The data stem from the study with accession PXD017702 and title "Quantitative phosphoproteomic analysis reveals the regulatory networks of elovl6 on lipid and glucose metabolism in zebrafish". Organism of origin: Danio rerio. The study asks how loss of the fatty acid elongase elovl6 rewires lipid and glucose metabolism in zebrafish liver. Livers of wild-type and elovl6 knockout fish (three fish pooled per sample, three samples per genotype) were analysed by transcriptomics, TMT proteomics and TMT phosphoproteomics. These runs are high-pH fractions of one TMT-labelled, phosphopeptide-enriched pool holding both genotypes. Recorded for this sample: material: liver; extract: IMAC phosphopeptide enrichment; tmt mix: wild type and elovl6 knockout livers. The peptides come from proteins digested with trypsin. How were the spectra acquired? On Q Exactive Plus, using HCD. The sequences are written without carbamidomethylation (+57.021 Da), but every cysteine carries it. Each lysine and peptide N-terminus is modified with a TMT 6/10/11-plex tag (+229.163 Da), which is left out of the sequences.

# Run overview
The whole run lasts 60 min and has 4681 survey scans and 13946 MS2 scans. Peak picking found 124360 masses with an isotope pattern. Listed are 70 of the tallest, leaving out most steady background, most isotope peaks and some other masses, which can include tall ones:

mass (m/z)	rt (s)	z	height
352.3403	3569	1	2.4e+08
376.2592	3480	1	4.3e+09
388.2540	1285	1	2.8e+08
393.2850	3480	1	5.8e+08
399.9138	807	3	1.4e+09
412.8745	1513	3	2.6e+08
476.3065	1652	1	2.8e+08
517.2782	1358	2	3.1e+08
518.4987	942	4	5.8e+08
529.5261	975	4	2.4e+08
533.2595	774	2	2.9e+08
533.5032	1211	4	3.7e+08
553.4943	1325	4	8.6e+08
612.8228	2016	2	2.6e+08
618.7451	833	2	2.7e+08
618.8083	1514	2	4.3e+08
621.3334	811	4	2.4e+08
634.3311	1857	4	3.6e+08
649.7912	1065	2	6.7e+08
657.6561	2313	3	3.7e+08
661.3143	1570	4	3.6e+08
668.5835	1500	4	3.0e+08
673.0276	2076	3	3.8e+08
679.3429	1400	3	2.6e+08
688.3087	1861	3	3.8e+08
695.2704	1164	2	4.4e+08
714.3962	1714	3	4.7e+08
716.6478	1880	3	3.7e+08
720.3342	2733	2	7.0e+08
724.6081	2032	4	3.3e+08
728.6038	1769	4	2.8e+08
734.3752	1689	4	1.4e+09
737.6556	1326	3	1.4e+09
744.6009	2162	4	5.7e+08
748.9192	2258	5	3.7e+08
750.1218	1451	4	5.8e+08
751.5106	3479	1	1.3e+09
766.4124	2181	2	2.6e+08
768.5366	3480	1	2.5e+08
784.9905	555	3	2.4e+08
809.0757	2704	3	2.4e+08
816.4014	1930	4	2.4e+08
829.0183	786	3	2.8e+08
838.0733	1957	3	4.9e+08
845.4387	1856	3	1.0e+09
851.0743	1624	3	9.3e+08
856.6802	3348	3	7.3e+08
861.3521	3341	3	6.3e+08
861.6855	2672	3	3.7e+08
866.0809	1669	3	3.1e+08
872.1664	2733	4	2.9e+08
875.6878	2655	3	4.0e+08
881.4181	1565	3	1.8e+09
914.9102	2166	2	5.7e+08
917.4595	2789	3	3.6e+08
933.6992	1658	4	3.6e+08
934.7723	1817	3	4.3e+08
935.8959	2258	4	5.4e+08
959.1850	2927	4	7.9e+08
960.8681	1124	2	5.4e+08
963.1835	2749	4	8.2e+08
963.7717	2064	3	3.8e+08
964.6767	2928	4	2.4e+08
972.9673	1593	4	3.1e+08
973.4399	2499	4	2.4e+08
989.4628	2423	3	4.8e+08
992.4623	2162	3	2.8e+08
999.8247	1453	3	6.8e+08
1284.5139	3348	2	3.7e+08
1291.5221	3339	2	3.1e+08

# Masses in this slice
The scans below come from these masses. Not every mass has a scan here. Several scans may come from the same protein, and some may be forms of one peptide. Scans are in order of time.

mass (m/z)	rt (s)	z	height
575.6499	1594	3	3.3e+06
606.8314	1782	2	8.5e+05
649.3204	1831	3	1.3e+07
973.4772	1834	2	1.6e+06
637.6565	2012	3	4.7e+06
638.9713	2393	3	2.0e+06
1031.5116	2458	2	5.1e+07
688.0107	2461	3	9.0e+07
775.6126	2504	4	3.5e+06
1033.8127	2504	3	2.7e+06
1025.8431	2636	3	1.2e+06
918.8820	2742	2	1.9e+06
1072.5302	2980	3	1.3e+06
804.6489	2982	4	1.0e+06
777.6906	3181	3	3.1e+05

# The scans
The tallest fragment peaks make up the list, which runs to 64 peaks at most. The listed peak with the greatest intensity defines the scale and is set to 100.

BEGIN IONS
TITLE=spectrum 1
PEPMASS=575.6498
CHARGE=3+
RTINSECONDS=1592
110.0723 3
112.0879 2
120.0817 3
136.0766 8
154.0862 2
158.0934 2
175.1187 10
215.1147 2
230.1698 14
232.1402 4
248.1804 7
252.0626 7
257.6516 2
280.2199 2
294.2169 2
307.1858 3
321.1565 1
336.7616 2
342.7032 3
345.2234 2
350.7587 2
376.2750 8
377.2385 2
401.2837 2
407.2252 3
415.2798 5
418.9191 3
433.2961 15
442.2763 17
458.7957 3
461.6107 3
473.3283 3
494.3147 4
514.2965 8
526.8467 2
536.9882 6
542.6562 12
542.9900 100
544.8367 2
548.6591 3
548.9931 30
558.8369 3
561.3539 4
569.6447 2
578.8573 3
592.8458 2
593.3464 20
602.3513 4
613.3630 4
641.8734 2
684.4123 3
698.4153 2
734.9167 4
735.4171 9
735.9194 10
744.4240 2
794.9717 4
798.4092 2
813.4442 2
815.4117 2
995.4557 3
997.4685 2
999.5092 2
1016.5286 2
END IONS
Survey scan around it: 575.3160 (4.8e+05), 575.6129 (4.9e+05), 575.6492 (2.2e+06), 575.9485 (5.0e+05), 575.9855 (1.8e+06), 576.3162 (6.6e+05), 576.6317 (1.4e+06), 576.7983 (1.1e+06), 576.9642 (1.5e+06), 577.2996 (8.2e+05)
Rank 1: KLESAES(+79.97)PLGR [99%]
From: Mastermind-like protein 1 isoform X1 (maml1, A0A0R4IKI2)
Matched peaks: [(112.09, "imm. R-NH3"), (158.09, "y1-NH3"), (175.12, "y1"), (215.11, "y2-NH3"), (230.17, "cleaved tag"), (232.14, "y2"), (294.22, "b1(2+)"), (345.22, "y3"), (350.76, "b2(2+)"), (415.28, "b3(2+)"), (442.28, "y4"), (458.80, "b4(2+)"), (494.31, "b5(2+)"), (542.99, "p-H3PO4(3+)"), (558.84, "b6(2+)"), (569.64, "p-H2O(3+)"), (593.35, "b7-H3PO4(2+)"), (641.87, "b8-H3PO4(2+)"), (698.42, "b9-H3PO4(2+)"), (798.41, "y8-H3PO4")]

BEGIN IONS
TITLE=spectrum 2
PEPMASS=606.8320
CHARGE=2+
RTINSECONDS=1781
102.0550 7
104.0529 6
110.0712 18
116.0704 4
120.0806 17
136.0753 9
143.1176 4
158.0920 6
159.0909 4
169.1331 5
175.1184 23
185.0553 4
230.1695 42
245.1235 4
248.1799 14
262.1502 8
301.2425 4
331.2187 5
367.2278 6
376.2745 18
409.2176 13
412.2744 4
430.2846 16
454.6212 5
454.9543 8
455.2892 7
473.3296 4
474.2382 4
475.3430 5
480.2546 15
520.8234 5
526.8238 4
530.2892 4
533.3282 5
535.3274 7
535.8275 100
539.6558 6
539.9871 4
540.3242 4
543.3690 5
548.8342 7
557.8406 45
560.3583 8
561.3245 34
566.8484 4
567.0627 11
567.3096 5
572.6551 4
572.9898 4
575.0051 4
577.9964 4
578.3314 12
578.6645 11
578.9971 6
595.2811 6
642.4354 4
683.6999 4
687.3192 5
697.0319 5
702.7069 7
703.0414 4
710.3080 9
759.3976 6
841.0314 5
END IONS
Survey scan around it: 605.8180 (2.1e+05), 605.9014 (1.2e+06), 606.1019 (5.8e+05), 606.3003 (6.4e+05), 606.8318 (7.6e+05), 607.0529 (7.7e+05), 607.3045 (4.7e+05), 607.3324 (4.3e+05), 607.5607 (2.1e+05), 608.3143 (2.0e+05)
Rank 1: SLLVQT(+79.97)SR [75%] or anything else [25%]
From: Large ribosomal subunit protein uL3 (rpl3, Q6Q418), if the peptide is right
Matched peaks: [(158.09, "y1-NH3"), (175.12, "y1"), (230.17, "cleaved tag"), (245.12, "y2-NH3"), (262.15, "y2"), (412.27, "b2-H2O"), (430.28, "b2"), (543.37, "b3"), (557.84, "p-H3PO4(2+)"), (642.44, "b4")]

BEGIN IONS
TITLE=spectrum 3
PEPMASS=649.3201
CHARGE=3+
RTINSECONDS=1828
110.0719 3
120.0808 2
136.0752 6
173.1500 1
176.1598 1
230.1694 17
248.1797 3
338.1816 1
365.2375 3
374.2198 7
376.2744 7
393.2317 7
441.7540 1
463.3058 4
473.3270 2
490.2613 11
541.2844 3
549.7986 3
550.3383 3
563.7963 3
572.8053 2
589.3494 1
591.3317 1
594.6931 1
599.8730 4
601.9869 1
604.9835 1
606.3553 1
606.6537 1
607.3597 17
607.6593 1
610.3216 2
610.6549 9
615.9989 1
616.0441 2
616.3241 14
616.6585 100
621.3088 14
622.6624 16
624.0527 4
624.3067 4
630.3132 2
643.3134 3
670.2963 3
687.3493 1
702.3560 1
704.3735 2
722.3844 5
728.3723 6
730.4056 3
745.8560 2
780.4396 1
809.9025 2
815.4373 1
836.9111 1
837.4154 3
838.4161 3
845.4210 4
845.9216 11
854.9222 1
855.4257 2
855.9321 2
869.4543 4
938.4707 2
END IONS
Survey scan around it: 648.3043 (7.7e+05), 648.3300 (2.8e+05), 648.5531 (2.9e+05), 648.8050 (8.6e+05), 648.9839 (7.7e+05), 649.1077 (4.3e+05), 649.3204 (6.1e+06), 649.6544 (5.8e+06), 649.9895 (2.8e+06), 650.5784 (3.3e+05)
Rank 1: YPTRYS(+79.97)FDGSSK [99%]
From: Rho GTPase-activating protein 35 (arhgap35a, E7F8G5)
Matched peaks: [(120.08, "imm. F"), (136.08, "imm. Y"), (230.17, "cleaved tag"), (365.24, "a1"), (374.22, "b4(2+)"), (376.27, "y1"), (393.23, "b1"), (463.31, "y2"), (490.26, "b6-H3PO4(2+)"), (550.34, "y3"), (563.80, "b7-H3PO4(2+)"), (589.35, "y4-H2O"), (591.33, "b3"), (607.36, "y4"), (616.66, "p-H3PO4(3+)"), (621.31, "b8-H3PO4(2+)"), (643.31, "p-H2O(3+)"), (670.30, "b8(2+)"), (704.37, "y5-H2O"), (722.38, "y5"), (728.37, "y11-H3PO4(2+)"), (730.41, "b4-NH3"), (869.45, "y6"), (938.47, "y7-H3PO4")]

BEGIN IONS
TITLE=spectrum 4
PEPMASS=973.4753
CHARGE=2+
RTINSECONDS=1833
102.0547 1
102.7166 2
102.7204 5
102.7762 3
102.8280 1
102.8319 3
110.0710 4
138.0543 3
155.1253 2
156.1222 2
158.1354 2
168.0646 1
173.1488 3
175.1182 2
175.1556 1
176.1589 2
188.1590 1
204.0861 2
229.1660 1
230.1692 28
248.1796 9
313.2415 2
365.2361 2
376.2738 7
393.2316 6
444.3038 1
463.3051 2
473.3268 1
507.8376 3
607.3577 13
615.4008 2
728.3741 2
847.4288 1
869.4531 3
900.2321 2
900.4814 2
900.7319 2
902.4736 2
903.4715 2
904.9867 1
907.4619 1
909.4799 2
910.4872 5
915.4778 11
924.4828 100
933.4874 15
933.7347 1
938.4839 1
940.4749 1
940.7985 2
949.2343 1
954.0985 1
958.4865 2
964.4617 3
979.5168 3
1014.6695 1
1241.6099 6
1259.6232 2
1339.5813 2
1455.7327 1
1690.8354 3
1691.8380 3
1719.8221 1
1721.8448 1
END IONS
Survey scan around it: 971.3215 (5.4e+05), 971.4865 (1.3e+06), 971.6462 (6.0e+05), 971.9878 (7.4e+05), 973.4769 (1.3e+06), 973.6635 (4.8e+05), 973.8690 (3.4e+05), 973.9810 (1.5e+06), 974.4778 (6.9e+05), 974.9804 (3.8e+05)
The same neutral mass as scan 3, at another charge and at about the same time. The peaks in common include scan 3's b1, y1, y2, y4 and y6.
Rank 1: YPTRYS(+79.97)FDGSSK [98%]
From: Rho GTPase-activating protein 35 (arhgap35a, E7F8G5)
Matched peaks: [(230.17, "cleaved tag"), (365.24, "a1"), (376.27, "y1"), (393.23, "b1"), (463.31, "y2"), (607.36, "y4"), (728.37, "y11-H3PO4(2+)"), (869.45, "y6"), (910.49, "b5"), (924.48, "p-H3PO4(2+)"), (964.46, "p-H2O(2+)"), (979.52, "b6-H3PO4"), (1241.61, "b8-H3PO4"), (1339.58, "b8"), (1455.73, "y11-H3PO4")]

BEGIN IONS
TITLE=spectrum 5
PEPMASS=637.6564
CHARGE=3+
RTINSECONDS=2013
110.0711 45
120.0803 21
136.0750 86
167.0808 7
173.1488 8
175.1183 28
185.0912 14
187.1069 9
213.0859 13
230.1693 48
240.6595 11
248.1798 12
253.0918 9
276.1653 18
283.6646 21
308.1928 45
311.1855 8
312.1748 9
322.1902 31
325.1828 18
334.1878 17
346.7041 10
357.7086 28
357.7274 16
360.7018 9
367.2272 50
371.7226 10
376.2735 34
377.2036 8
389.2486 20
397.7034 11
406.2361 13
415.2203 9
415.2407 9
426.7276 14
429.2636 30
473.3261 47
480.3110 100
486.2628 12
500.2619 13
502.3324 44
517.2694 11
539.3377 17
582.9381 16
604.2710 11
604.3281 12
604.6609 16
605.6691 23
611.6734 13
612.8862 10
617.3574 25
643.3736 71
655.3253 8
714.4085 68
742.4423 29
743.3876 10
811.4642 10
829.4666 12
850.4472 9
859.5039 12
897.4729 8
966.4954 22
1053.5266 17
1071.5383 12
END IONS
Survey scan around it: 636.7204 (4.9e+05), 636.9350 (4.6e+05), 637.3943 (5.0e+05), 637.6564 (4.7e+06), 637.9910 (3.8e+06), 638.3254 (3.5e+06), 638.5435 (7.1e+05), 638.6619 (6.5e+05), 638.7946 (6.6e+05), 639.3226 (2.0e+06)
Rank 1: HLYVSSS(+79.97)NPDLITR [80%] or HLYVSS(+79.97)SNPDLITR [15%]
The doubt is over which residue is modified.
From: protein-tyrosine-phosphatase (ptpn21, A0A286YBL8)
Matched peaks, taking the likeliest candidate: [(110.07, "imm. H"), (136.08, "imm. Y"), (175.12, "y1"), (185.09, "internal PD-CO"), (187.11, "internal VS"), (213.09, "internal PD"), (230.17, "cleaved tag"), (240.66, "b2(2+)"), (276.17, "y2"), (322.19, "b3(2+)"), (357.71, "y6(2+)"), (367.23, "b1"), (371.72, "b4(2+)"), (389.25, "y3"), (406.24, "b5-H2O(2+)"), (415.24, "b5(2+)"), (480.31, "b2"), (502.33, "y4"), (617.36, "y5"), (643.37, "b3"), (714.41, "y6"), (742.44, "b4"), (811.46, "b5-H2O"), (829.47, "b5"), (897.47, "y8-H3PO4"), (1071.54, "y10-H3PO4")]

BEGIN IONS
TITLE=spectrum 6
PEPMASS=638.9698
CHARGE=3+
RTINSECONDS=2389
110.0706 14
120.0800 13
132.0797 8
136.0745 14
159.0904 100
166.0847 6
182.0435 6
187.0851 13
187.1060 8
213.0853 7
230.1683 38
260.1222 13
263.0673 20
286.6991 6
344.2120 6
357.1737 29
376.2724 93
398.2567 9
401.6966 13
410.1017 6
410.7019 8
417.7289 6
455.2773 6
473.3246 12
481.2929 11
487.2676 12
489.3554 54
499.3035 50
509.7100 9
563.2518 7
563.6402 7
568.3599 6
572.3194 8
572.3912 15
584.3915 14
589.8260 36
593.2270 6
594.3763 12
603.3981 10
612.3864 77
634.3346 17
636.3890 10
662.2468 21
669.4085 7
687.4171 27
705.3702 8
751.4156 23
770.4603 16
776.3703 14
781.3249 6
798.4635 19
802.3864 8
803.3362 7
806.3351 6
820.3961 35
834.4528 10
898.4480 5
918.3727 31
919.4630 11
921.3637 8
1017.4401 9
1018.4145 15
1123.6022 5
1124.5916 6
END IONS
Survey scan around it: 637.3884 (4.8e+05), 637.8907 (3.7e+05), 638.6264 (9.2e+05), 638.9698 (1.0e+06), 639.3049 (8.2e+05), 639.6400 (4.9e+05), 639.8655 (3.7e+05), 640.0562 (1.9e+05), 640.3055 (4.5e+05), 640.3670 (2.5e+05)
Rank 1: STS(+79.97)FADVM(+15.99)DM(+15.99)LK [55%] or S(+79.97)TSFADVM(+15.99)DM(+15.99)LK [20%] or ST(+79.97)SFADVM(+15.99)DM(+15.99)LK [20%]
The doubt is over which residue is modified.
From: Mitochondrial fission regulator 1-like (mtfr1l, Q7T3E8)
Matched peaks, taking the likeliest candidate: [(120.08, "imm. F"), (230.17, "cleaved tag"), (376.27, "y1"), (410.10, "internal M(+15.99)DM(+15.99)"), (487.27, "b3-H3PO4"), (489.36, "y2"), (572.39, "y3-CH4SO"), (634.33, "b4-H3PO4"), (636.39, "y3"), (687.42, "y4-CH4SO"), (705.37, "b5-H3PO4"), (751.42, "y4"), (820.40, "b6-H3PO4"), (834.45, "y5-CH4SO"), (898.45, "y5"), (918.37, "b6"), (919.46, "b7-H3PO4"), (1017.44, "b7")]

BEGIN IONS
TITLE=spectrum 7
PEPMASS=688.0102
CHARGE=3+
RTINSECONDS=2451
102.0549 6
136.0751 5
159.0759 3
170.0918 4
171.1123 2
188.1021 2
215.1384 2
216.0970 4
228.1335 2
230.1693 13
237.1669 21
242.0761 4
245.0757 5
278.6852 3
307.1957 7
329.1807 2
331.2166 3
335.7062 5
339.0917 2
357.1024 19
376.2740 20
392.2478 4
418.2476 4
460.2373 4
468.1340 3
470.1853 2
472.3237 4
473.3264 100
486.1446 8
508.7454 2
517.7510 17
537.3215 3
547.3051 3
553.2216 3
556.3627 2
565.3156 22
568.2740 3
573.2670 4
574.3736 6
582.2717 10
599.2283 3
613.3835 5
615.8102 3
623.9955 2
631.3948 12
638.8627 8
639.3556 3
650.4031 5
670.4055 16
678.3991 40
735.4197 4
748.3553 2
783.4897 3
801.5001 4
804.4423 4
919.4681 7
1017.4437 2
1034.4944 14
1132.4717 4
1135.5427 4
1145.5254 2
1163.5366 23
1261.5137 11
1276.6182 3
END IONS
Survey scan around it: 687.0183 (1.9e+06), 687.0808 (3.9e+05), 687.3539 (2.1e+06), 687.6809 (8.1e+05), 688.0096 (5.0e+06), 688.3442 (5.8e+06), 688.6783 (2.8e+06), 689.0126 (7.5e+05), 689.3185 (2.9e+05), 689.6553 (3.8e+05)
Rank 1: TSFIGS(+79.97)DDELGGTPK [99%]
From: Rho GTPase-activating protein 35 (arhgap35a, E7F8G5)
Matched peaks: [(102.05, "imm. E"), (159.08, "internal GT"), (171.11, "internal IG"), (216.10, "internal GGT"), (228.13, "internal LGG"), (230.17, "cleaved tag"), (237.17, "y2(2+)"), (245.08, "internal DE"), (278.69, "y3-H2O(2+)"), (307.20, "y4-H2O(2+)"), (329.18, "internal LGGT"), (331.22, "b1"), (335.71, "y5-H2O(2+)"), (376.27, "y1"), (392.25, "y6-H2O(2+)"), (418.25, "b2"), (473.33, "y2"), (537.32, "a3"), (547.31, "b3-H2O"), (556.36, "y3-H2O"), (565.32, "b3"), (574.37, "y3"), (613.38, "y4-H2O"), (631.39, "y4"), (650.40, "a4"), (670.41, "y5-H2O"), (678.40, "b4"), (735.42, "b5"), (783.49, "y6-H2O"), (801.50, "y6"), (804.44, "b6-H3PO4"), (919.47, "b7-H3PO4"), (1017.44, "b7"), (1034.49, "b8-H3PO4"), (1132.47, "b8"), (1163.54, "b9-H3PO4"), (1261.51, "b9"), (1276.62, "b10-H3PO4")]

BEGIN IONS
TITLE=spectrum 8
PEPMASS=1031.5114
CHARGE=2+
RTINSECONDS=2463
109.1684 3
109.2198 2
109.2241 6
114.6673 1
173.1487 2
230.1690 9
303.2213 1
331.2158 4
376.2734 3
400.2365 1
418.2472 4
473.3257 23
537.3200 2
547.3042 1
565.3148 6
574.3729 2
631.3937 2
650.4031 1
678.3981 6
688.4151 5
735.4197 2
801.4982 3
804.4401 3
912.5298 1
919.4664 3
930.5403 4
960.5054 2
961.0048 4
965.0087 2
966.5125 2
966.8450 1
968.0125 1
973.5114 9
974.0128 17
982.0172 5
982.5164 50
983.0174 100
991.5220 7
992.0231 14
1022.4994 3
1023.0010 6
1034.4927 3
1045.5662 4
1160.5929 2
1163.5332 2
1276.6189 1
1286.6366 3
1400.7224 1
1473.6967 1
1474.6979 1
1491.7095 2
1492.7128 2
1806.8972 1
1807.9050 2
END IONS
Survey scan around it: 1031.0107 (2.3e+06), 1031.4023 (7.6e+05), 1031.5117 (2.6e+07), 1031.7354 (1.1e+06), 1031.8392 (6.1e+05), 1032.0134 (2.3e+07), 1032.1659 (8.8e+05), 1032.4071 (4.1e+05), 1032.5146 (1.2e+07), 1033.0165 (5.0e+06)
Same neutral mass as scan 7, at another charge and at about the same time. Recurring here: scan 7's b3, b4, b5, y1, y2, y3, y4 and y6.
Rank 1: TSFIGS(+79.97)DDELGGTPK [99%]
From: Rho GTPase-activating protein 35 (arhgap35a, E7F8G5)
Matched peaks: [(230.17, "cleaved tag"), (303.22, "a1"), (331.22, "b1"), (376.27, "y1"), (400.24, "b2-H2O"), (418.25, "b2"), (473.33, "y2"), (537.32, "a3"), (547.30, "b3-H2O"), (565.31, "b3"), (574.37, "y3"), (631.39, "y4"), (650.40, "a4"), (678.40, "b4"), (688.42, "y5"), (735.42, "b5"), (801.50, "y6"), (804.44, "b6-H3PO4"), (912.53, "y7-H2O"), (919.47, "b7-H3PO4"), (930.54, "y7"), (982.52, "p-H3PO4(2+)"), (983.02, "p-H3PO4(2+) 13C"), (1022.50, "p-H2O(2+)"), (1023.00, "p-H2O(2+) 13C"), (1034.49, "b8-H3PO4"), (1045.57, "y8"), (1160.59, "y9"), (1163.53, "b9-H3PO4"), (1276.62, "b10-H3PO4"), (1286.64, "y11-H3PO4"), (1491.71, "b13-H3PO4"), (1492.71, "b13-H3PO4 13C")]

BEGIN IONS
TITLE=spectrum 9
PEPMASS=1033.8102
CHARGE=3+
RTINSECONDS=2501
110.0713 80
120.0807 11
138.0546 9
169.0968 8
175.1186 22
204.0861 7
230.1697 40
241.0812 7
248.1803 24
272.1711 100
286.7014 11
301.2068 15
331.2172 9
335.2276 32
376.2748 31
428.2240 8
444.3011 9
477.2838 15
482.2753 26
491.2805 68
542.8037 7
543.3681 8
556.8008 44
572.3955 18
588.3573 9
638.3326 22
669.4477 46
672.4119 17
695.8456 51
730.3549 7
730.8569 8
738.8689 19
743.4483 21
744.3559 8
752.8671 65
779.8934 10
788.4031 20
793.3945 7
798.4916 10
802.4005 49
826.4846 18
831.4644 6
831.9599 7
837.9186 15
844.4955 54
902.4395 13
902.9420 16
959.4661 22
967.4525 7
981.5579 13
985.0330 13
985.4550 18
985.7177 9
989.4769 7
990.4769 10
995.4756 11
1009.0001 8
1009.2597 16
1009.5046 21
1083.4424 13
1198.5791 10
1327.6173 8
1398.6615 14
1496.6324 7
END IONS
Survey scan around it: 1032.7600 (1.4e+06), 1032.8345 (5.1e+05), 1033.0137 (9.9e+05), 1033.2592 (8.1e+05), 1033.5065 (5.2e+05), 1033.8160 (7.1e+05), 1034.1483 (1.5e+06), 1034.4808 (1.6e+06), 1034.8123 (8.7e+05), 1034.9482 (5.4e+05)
Rank 1: TIVEATHMYDNVAENVTNENVSS(+79.97)PR [90%] or TIVEATHMYDNVAENVTNENVS(+79.97)SPR [10%]
The doubt is over which residue is modified.
From: Rho GTPase-activating protein 35 (arhgap35a, E7F8G5)
Matched peaks, taking the likeliest candidate: [(110.07, "imm. H"), (175.12, "y1"), (230.17, "cleaved tag"), (272.17, "y2"), (331.22, "b1"), (428.22, "y4-H3PO4"), (444.30, "b2"), (482.28, "b7-H2O(2+)"), (491.28, "b7(2+)"), (543.37, "b3"), (556.80, "b8(2+)"), (638.33, "b9(2+)"), (672.41, "b4"), (695.85, "b10(2+)"), (743.45, "b5"), (744.36, "b11-NH3(2+)"), (752.87, "b11(2+)"), (793.39, "b12-H2O(2+)"), (802.40, "b12(2+)"), (826.48, "b6-H2O"), (837.92, "b13(2+)"), (844.50, "b6"), (902.44, "b14(2+)"), (902.94, "b14(2+) 13C"), (959.47, "b15(2+)"), (981.56, "b7"), (1009.00, "b16(2+)"), (1083.44, "y9"), (1198.58, "y11-H3PO4"), (1327.62, "y12-H3PO4"), (1398.66, "y13-H3PO4"), (1496.63, "y13")]

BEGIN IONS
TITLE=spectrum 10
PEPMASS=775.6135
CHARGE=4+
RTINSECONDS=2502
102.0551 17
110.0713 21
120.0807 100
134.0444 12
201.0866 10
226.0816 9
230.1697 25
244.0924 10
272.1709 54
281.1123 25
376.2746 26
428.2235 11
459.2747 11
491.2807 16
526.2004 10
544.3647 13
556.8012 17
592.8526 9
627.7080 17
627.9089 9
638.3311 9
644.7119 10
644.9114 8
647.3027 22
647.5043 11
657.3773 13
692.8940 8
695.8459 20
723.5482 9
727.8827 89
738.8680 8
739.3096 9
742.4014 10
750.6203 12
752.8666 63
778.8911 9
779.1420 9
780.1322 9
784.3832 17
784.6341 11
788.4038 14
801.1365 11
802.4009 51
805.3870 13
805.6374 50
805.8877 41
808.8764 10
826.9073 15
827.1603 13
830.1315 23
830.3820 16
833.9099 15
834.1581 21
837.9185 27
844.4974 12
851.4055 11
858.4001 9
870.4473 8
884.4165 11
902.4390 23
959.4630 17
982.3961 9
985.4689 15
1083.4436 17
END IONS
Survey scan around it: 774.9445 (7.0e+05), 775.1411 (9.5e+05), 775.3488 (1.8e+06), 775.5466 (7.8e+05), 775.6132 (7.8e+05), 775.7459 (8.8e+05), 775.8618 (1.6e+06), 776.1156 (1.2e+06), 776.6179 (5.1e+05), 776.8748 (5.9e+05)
The same neutral mass as scan 9, in a different charge state and at about the same time. Shared peaks include that scan's b10(2+), b11(2+), b12(2+), b13(2+), b14(2+), b15(2+), y2 and y9.
Rank 1: TIVEATHMYDNVAENVTNENVSS(+79.97)PR [85%] or TIVEATHMYDNVAENVTNENVS(+79.97)SPR [15%]
The doubt is over which residue is modified.
From: Rho GTPase-activating protein 35 (arhgap35a, E7F8G5)
Matched peaks, taking the likeliest candidate: [(102.06, "imm. E"), (110.07, "imm. H"), (230.17, "cleaved tag"), (272.17, "y2"), (428.22, "y4-H3PO4"), (491.28, "b7(2+)"), (526.20, "y4"), (556.80, "b8(2+)"), (638.33, "b9(2+)"), (695.85, "b10(2+)"), (739.31, "y6"), (752.87, "b11(2+)"), (802.40, "b12(2+)"), (837.92, "b13(2+)"), (844.50, "b6"), (884.42, "y8-H3PO4"), (902.44, "b14(2+)"), (959.46, "b15(2+)"), (982.40, "y8"), (985.47, "y9-H3PO4"), (1083.44, "y9")]

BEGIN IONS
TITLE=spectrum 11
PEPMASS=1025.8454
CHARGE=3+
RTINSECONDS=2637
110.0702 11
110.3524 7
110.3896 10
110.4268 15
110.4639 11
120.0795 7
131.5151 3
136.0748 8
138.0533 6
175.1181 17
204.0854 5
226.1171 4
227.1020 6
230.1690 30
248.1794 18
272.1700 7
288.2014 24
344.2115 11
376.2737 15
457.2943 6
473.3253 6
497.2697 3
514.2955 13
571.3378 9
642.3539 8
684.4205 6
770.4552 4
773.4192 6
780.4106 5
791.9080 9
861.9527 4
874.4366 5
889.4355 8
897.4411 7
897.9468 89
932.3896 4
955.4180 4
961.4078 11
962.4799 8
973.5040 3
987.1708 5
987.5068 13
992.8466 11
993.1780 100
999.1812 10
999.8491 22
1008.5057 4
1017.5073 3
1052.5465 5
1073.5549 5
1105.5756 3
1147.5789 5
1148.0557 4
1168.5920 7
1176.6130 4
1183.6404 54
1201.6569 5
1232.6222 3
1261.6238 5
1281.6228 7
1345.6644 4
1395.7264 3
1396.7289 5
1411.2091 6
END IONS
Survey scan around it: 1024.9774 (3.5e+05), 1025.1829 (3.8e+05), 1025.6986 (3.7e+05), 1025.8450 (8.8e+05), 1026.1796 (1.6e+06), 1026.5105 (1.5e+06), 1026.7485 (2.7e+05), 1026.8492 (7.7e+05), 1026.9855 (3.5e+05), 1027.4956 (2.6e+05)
Rank 1: NLNIGNSYAYSRPDPLVYS(+79.97)QPEIR [99%]
From: protein-tyrosine-phosphatase (ptpn21, A0A286YBL8)
Matched peaks: [(136.07, "imm. Y"), (175.12, "y1"), (226.12, "internal QP"), (227.10, "internal PE"), (230.17, "cleaved tag"), (288.20, "y2"), (344.21, "b1"), (457.29, "b2"), (497.27, "y4-NH3"), (514.30, "y4"), (571.34, "b3"), (642.35, "y5"), (684.42, "b4"), (791.91, "b12(2+)"), (874.44, "y7-H3PO4"), (889.44, "b14-NH3(2+)"), (897.95, "b14(2+)"), (973.50, "y8-H3PO4"), (993.18, "p-H3PO4(3+)"), (1052.55, "b17(2+)"), (1105.58, "b8"), (1168.59, "b19-H3PO4(2+)"), (1176.61, "b9"), (1183.64, "y10-H3PO4"), (1232.62, "b20-H3PO4(2+)"), (1281.62, "y10"), (1345.66, "b22-H3PO4(2+)"), (1395.73, "y12-H3PO4"), (1396.73, "y12-H3PO4 13C")]

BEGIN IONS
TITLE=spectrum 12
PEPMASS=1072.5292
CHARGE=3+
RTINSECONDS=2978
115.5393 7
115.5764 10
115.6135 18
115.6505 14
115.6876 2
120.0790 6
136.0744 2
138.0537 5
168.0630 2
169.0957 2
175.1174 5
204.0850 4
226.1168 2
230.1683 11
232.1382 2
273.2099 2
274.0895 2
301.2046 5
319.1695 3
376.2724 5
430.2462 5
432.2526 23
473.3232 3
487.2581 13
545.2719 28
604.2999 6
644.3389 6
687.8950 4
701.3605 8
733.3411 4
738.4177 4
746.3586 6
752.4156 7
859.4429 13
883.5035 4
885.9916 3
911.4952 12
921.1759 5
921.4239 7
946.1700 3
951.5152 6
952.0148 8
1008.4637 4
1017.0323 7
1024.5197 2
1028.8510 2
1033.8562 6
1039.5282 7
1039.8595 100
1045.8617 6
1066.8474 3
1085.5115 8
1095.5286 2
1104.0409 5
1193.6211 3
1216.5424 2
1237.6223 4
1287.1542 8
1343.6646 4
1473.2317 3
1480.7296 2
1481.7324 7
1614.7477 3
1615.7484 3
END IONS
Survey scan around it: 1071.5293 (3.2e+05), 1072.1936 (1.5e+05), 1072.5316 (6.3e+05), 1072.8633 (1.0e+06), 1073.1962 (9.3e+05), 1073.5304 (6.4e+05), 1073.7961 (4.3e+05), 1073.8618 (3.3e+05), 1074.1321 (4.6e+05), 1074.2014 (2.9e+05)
Rank 1: AEDVGPLPPLREPGLMMPSVS(+79.97)EGDLSGR [55%] or AEDVGPLPPLREPGLMMPS(+79.97)VSEGDLSGR [45%]
The doubt is over which residue is modified.
From: protein-tyrosine-phosphatase (ptpn21, A0A286YBL8)
Matched peaks, taking the likeliest candidate: [(175.12, "y1"), (230.17, "cleaved tag"), (232.14, "y2"), (273.21, "a1"), (301.20, "b1"), (319.17, "y3"), (430.25, "b2"), (432.25, "y4"), (545.27, "b3"), (604.30, "y6"), (644.34, "b4"), (687.90, "b11(2+)"), (701.36, "b5"), (733.34, "y7"), (752.42, "b12(2+)"), (883.50, "a7"), (885.99, "b15(2+)"), (911.50, "b7"), (951.52, "b16(2+)"), (952.01, "b16(2+) 13C"), (1017.03, "b17(2+)"), (1039.86, "p-H3PO4(3+)"), (1066.85, "p-NH3(3+)"), (1085.51, "y11-H3PO4"), (1104.04, "y21-H3PO4(2+)"), (1216.54, "y12-H3PO4"), (1237.62, "y24-H3PO4(2+)"), (1287.15, "y25-H3PO4(2+)"), (1343.66, "b24-H3PO4(2+)"), (1614.75, "y16-H3PO4"), (1615.75, "y16-H3PO4 13C")]

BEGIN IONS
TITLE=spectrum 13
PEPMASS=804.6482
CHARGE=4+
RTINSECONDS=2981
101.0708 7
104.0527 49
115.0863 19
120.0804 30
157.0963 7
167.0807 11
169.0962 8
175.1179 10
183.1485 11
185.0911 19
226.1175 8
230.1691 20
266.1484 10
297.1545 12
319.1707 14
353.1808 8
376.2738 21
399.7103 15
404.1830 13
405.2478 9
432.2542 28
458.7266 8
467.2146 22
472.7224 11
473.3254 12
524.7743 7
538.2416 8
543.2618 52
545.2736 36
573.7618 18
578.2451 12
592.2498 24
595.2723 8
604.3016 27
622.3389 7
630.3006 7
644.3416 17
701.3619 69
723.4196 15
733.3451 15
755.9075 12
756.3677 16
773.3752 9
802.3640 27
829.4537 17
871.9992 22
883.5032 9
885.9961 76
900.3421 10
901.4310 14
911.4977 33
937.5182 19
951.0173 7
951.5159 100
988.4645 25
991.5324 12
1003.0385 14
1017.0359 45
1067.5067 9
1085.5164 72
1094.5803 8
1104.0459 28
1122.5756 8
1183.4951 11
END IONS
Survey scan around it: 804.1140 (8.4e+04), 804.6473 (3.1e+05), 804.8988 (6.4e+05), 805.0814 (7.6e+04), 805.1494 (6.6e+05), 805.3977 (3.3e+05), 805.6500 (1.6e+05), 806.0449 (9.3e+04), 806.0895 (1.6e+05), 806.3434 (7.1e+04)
Rank 1: AEDVGPLPPLREPGLMMPSVS(+79.97)EGDLSGR [99%]
From: protein-tyrosine-phosphatase (ptpn21, A0A286YBL8)
Matched peaks: [(104.05, "imm. M"), (157.10, "internal VG"), (167.08, "internal PS-H2O"), (175.12, "y1"), (185.09, "internal PS"), (230.17, "cleaved tag"), (319.17, "y3"), (405.25, "internal PLPP"), (432.25, "y4"), (543.26, "y11-H3PO4(2+)"), (545.27, "b3"), (592.25, "y11(2+)"), (604.30, "y6"), (644.34, "b4"), (701.36, "b5"), (733.35, "y7"), (802.36, "y8-H3PO4"), (829.45, "b14(2+)"), (883.50, "a7"), (886.00, "b15(2+)"), (900.34, "y8"), (901.43, "y9-H3PO4"), (911.50, "b7"), (951.52, "b16(2+)"), (988.46, "y10-H3PO4"), (1017.04, "b17(2+)"), (1085.52, "y11-H3PO4"), (1104.05, "y21-H3PO4(2+)"), (1183.50, "y11")]

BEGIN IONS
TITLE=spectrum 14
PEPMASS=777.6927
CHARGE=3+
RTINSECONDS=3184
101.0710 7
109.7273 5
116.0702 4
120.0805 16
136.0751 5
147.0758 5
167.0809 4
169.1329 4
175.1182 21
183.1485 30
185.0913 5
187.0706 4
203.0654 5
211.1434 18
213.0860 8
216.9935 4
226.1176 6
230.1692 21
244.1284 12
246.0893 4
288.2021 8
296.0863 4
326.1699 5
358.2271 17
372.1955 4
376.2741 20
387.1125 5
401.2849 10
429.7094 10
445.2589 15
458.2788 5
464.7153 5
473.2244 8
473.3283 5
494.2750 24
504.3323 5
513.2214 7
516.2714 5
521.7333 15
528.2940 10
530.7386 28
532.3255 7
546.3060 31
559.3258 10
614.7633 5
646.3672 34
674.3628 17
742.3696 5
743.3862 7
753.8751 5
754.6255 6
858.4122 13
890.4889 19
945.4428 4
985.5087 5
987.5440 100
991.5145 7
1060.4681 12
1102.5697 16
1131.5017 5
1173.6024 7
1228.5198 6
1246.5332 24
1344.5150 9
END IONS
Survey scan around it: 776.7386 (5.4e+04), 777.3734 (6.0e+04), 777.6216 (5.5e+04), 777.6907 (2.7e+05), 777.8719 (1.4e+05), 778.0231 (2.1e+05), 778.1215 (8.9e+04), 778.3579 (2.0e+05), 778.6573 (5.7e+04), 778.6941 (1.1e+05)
Rank 1: QSTQS(+79.97)DSDADPLMNMLLR [99%]
From: Neuron navigator 2 isoform X1 (nav2a, A0A8M9QCH2)
Matched peaks: [(101.07, "imm. Q"), (175.12, "y1"), (183.15, "internal PL-CO"), (185.09, "internal DP-CO"), (187.07, "internal DA"), (203.07, "internal DS"), (211.14, "internal PL"), (213.09, "internal DP"), (230.17, "cleaved tag"), (246.09, "internal MN"), (288.20, "y2"), (326.17, "internal DPL"), (358.23, "b1"), (401.28, "y3"), (445.26, "b2"), (494.28, "y8(2+)"), (528.29, "b3-H2O"), (532.33, "y4"), (546.31, "b3"), (646.37, "y5"), (674.36, "b4"), (743.39, "b5-H3PO4"), (858.41, "b6-H3PO4"), (890.49, "y7"), (945.44, "b7-H3PO4"), (987.54, "y8"), (1060.47, "b8-H3PO4"), (1102.57, "y9"), (1131.50, "b9-H3PO4"), (1173.60, "y10"), (1246.53, "b10-H3PO4"), (1344.52, "b10")]

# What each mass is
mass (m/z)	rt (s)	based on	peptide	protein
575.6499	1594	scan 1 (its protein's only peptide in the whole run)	KLESAES(+79.97)PLGR	maml1 (rests on one peptide)
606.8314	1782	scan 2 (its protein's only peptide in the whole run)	SLLVQT(+79.97)SR (uncertain)	rpl3, if the peptide is right (rests on one peptide)
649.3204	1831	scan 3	YPTRYS(+79.97)FDGSSK	arhgap35a
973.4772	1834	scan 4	YPTRYS(+79.97)FDGSSK	arhgap35a
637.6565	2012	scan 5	HLYVSSS(+79.97)NPDLITR (site uncertain)	ptpn21
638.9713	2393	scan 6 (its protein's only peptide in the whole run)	STS(+79.97)FADVM(+15.99)DM(+15.99)LK (site uncertain)	mtfr1l (rests on one peptide)
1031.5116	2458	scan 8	TSFIGS(+79.97)DDELGGTPK	arhgap35a
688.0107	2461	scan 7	TSFIGS(+79.97)DDELGGTPK	arhgap35a
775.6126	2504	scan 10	TIVEATHMYDNVAENVTNENVSS(+79.97)PR (site uncertain)	arhgap35a
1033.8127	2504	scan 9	TIVEATHMYDNVAENVTNENVSS(+79.97)PR (site uncertain)	arhgap35a
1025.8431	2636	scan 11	NLNIGNSYAYSRPDPLVYS(+79.97)QPEIR	ptpn21
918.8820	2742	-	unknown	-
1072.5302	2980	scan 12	AEDVGPLPPLREPGLMMPSVS(+79.97)EGDLSGR (site uncertain)	ptpn21
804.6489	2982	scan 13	AEDVGPLPPLREPGLMMPSVS(+79.97)EGDLSGR	ptpn21
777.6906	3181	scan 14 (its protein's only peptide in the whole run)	QSTQS(+79.97)DSDADPLMNMLLR	nav2a (rests on one peptide)

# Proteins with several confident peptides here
- Scans 3, 4, 7, 8, 9 and 10: 3 peptides of Rho GTPase-activating protein 35 (arhgap35a, E7F8G5). These scans cover residues 578-589, 970-994 and 1195-1209 of its 1536 residues.
- Scans 5, 11, 12 and 13: 3 peptides of protein-tyrosine-phosphatase (ptpn21, A0A286YBL8). These scans cover residues 507-530, 614-627 and 813-840 of its 1204 residues.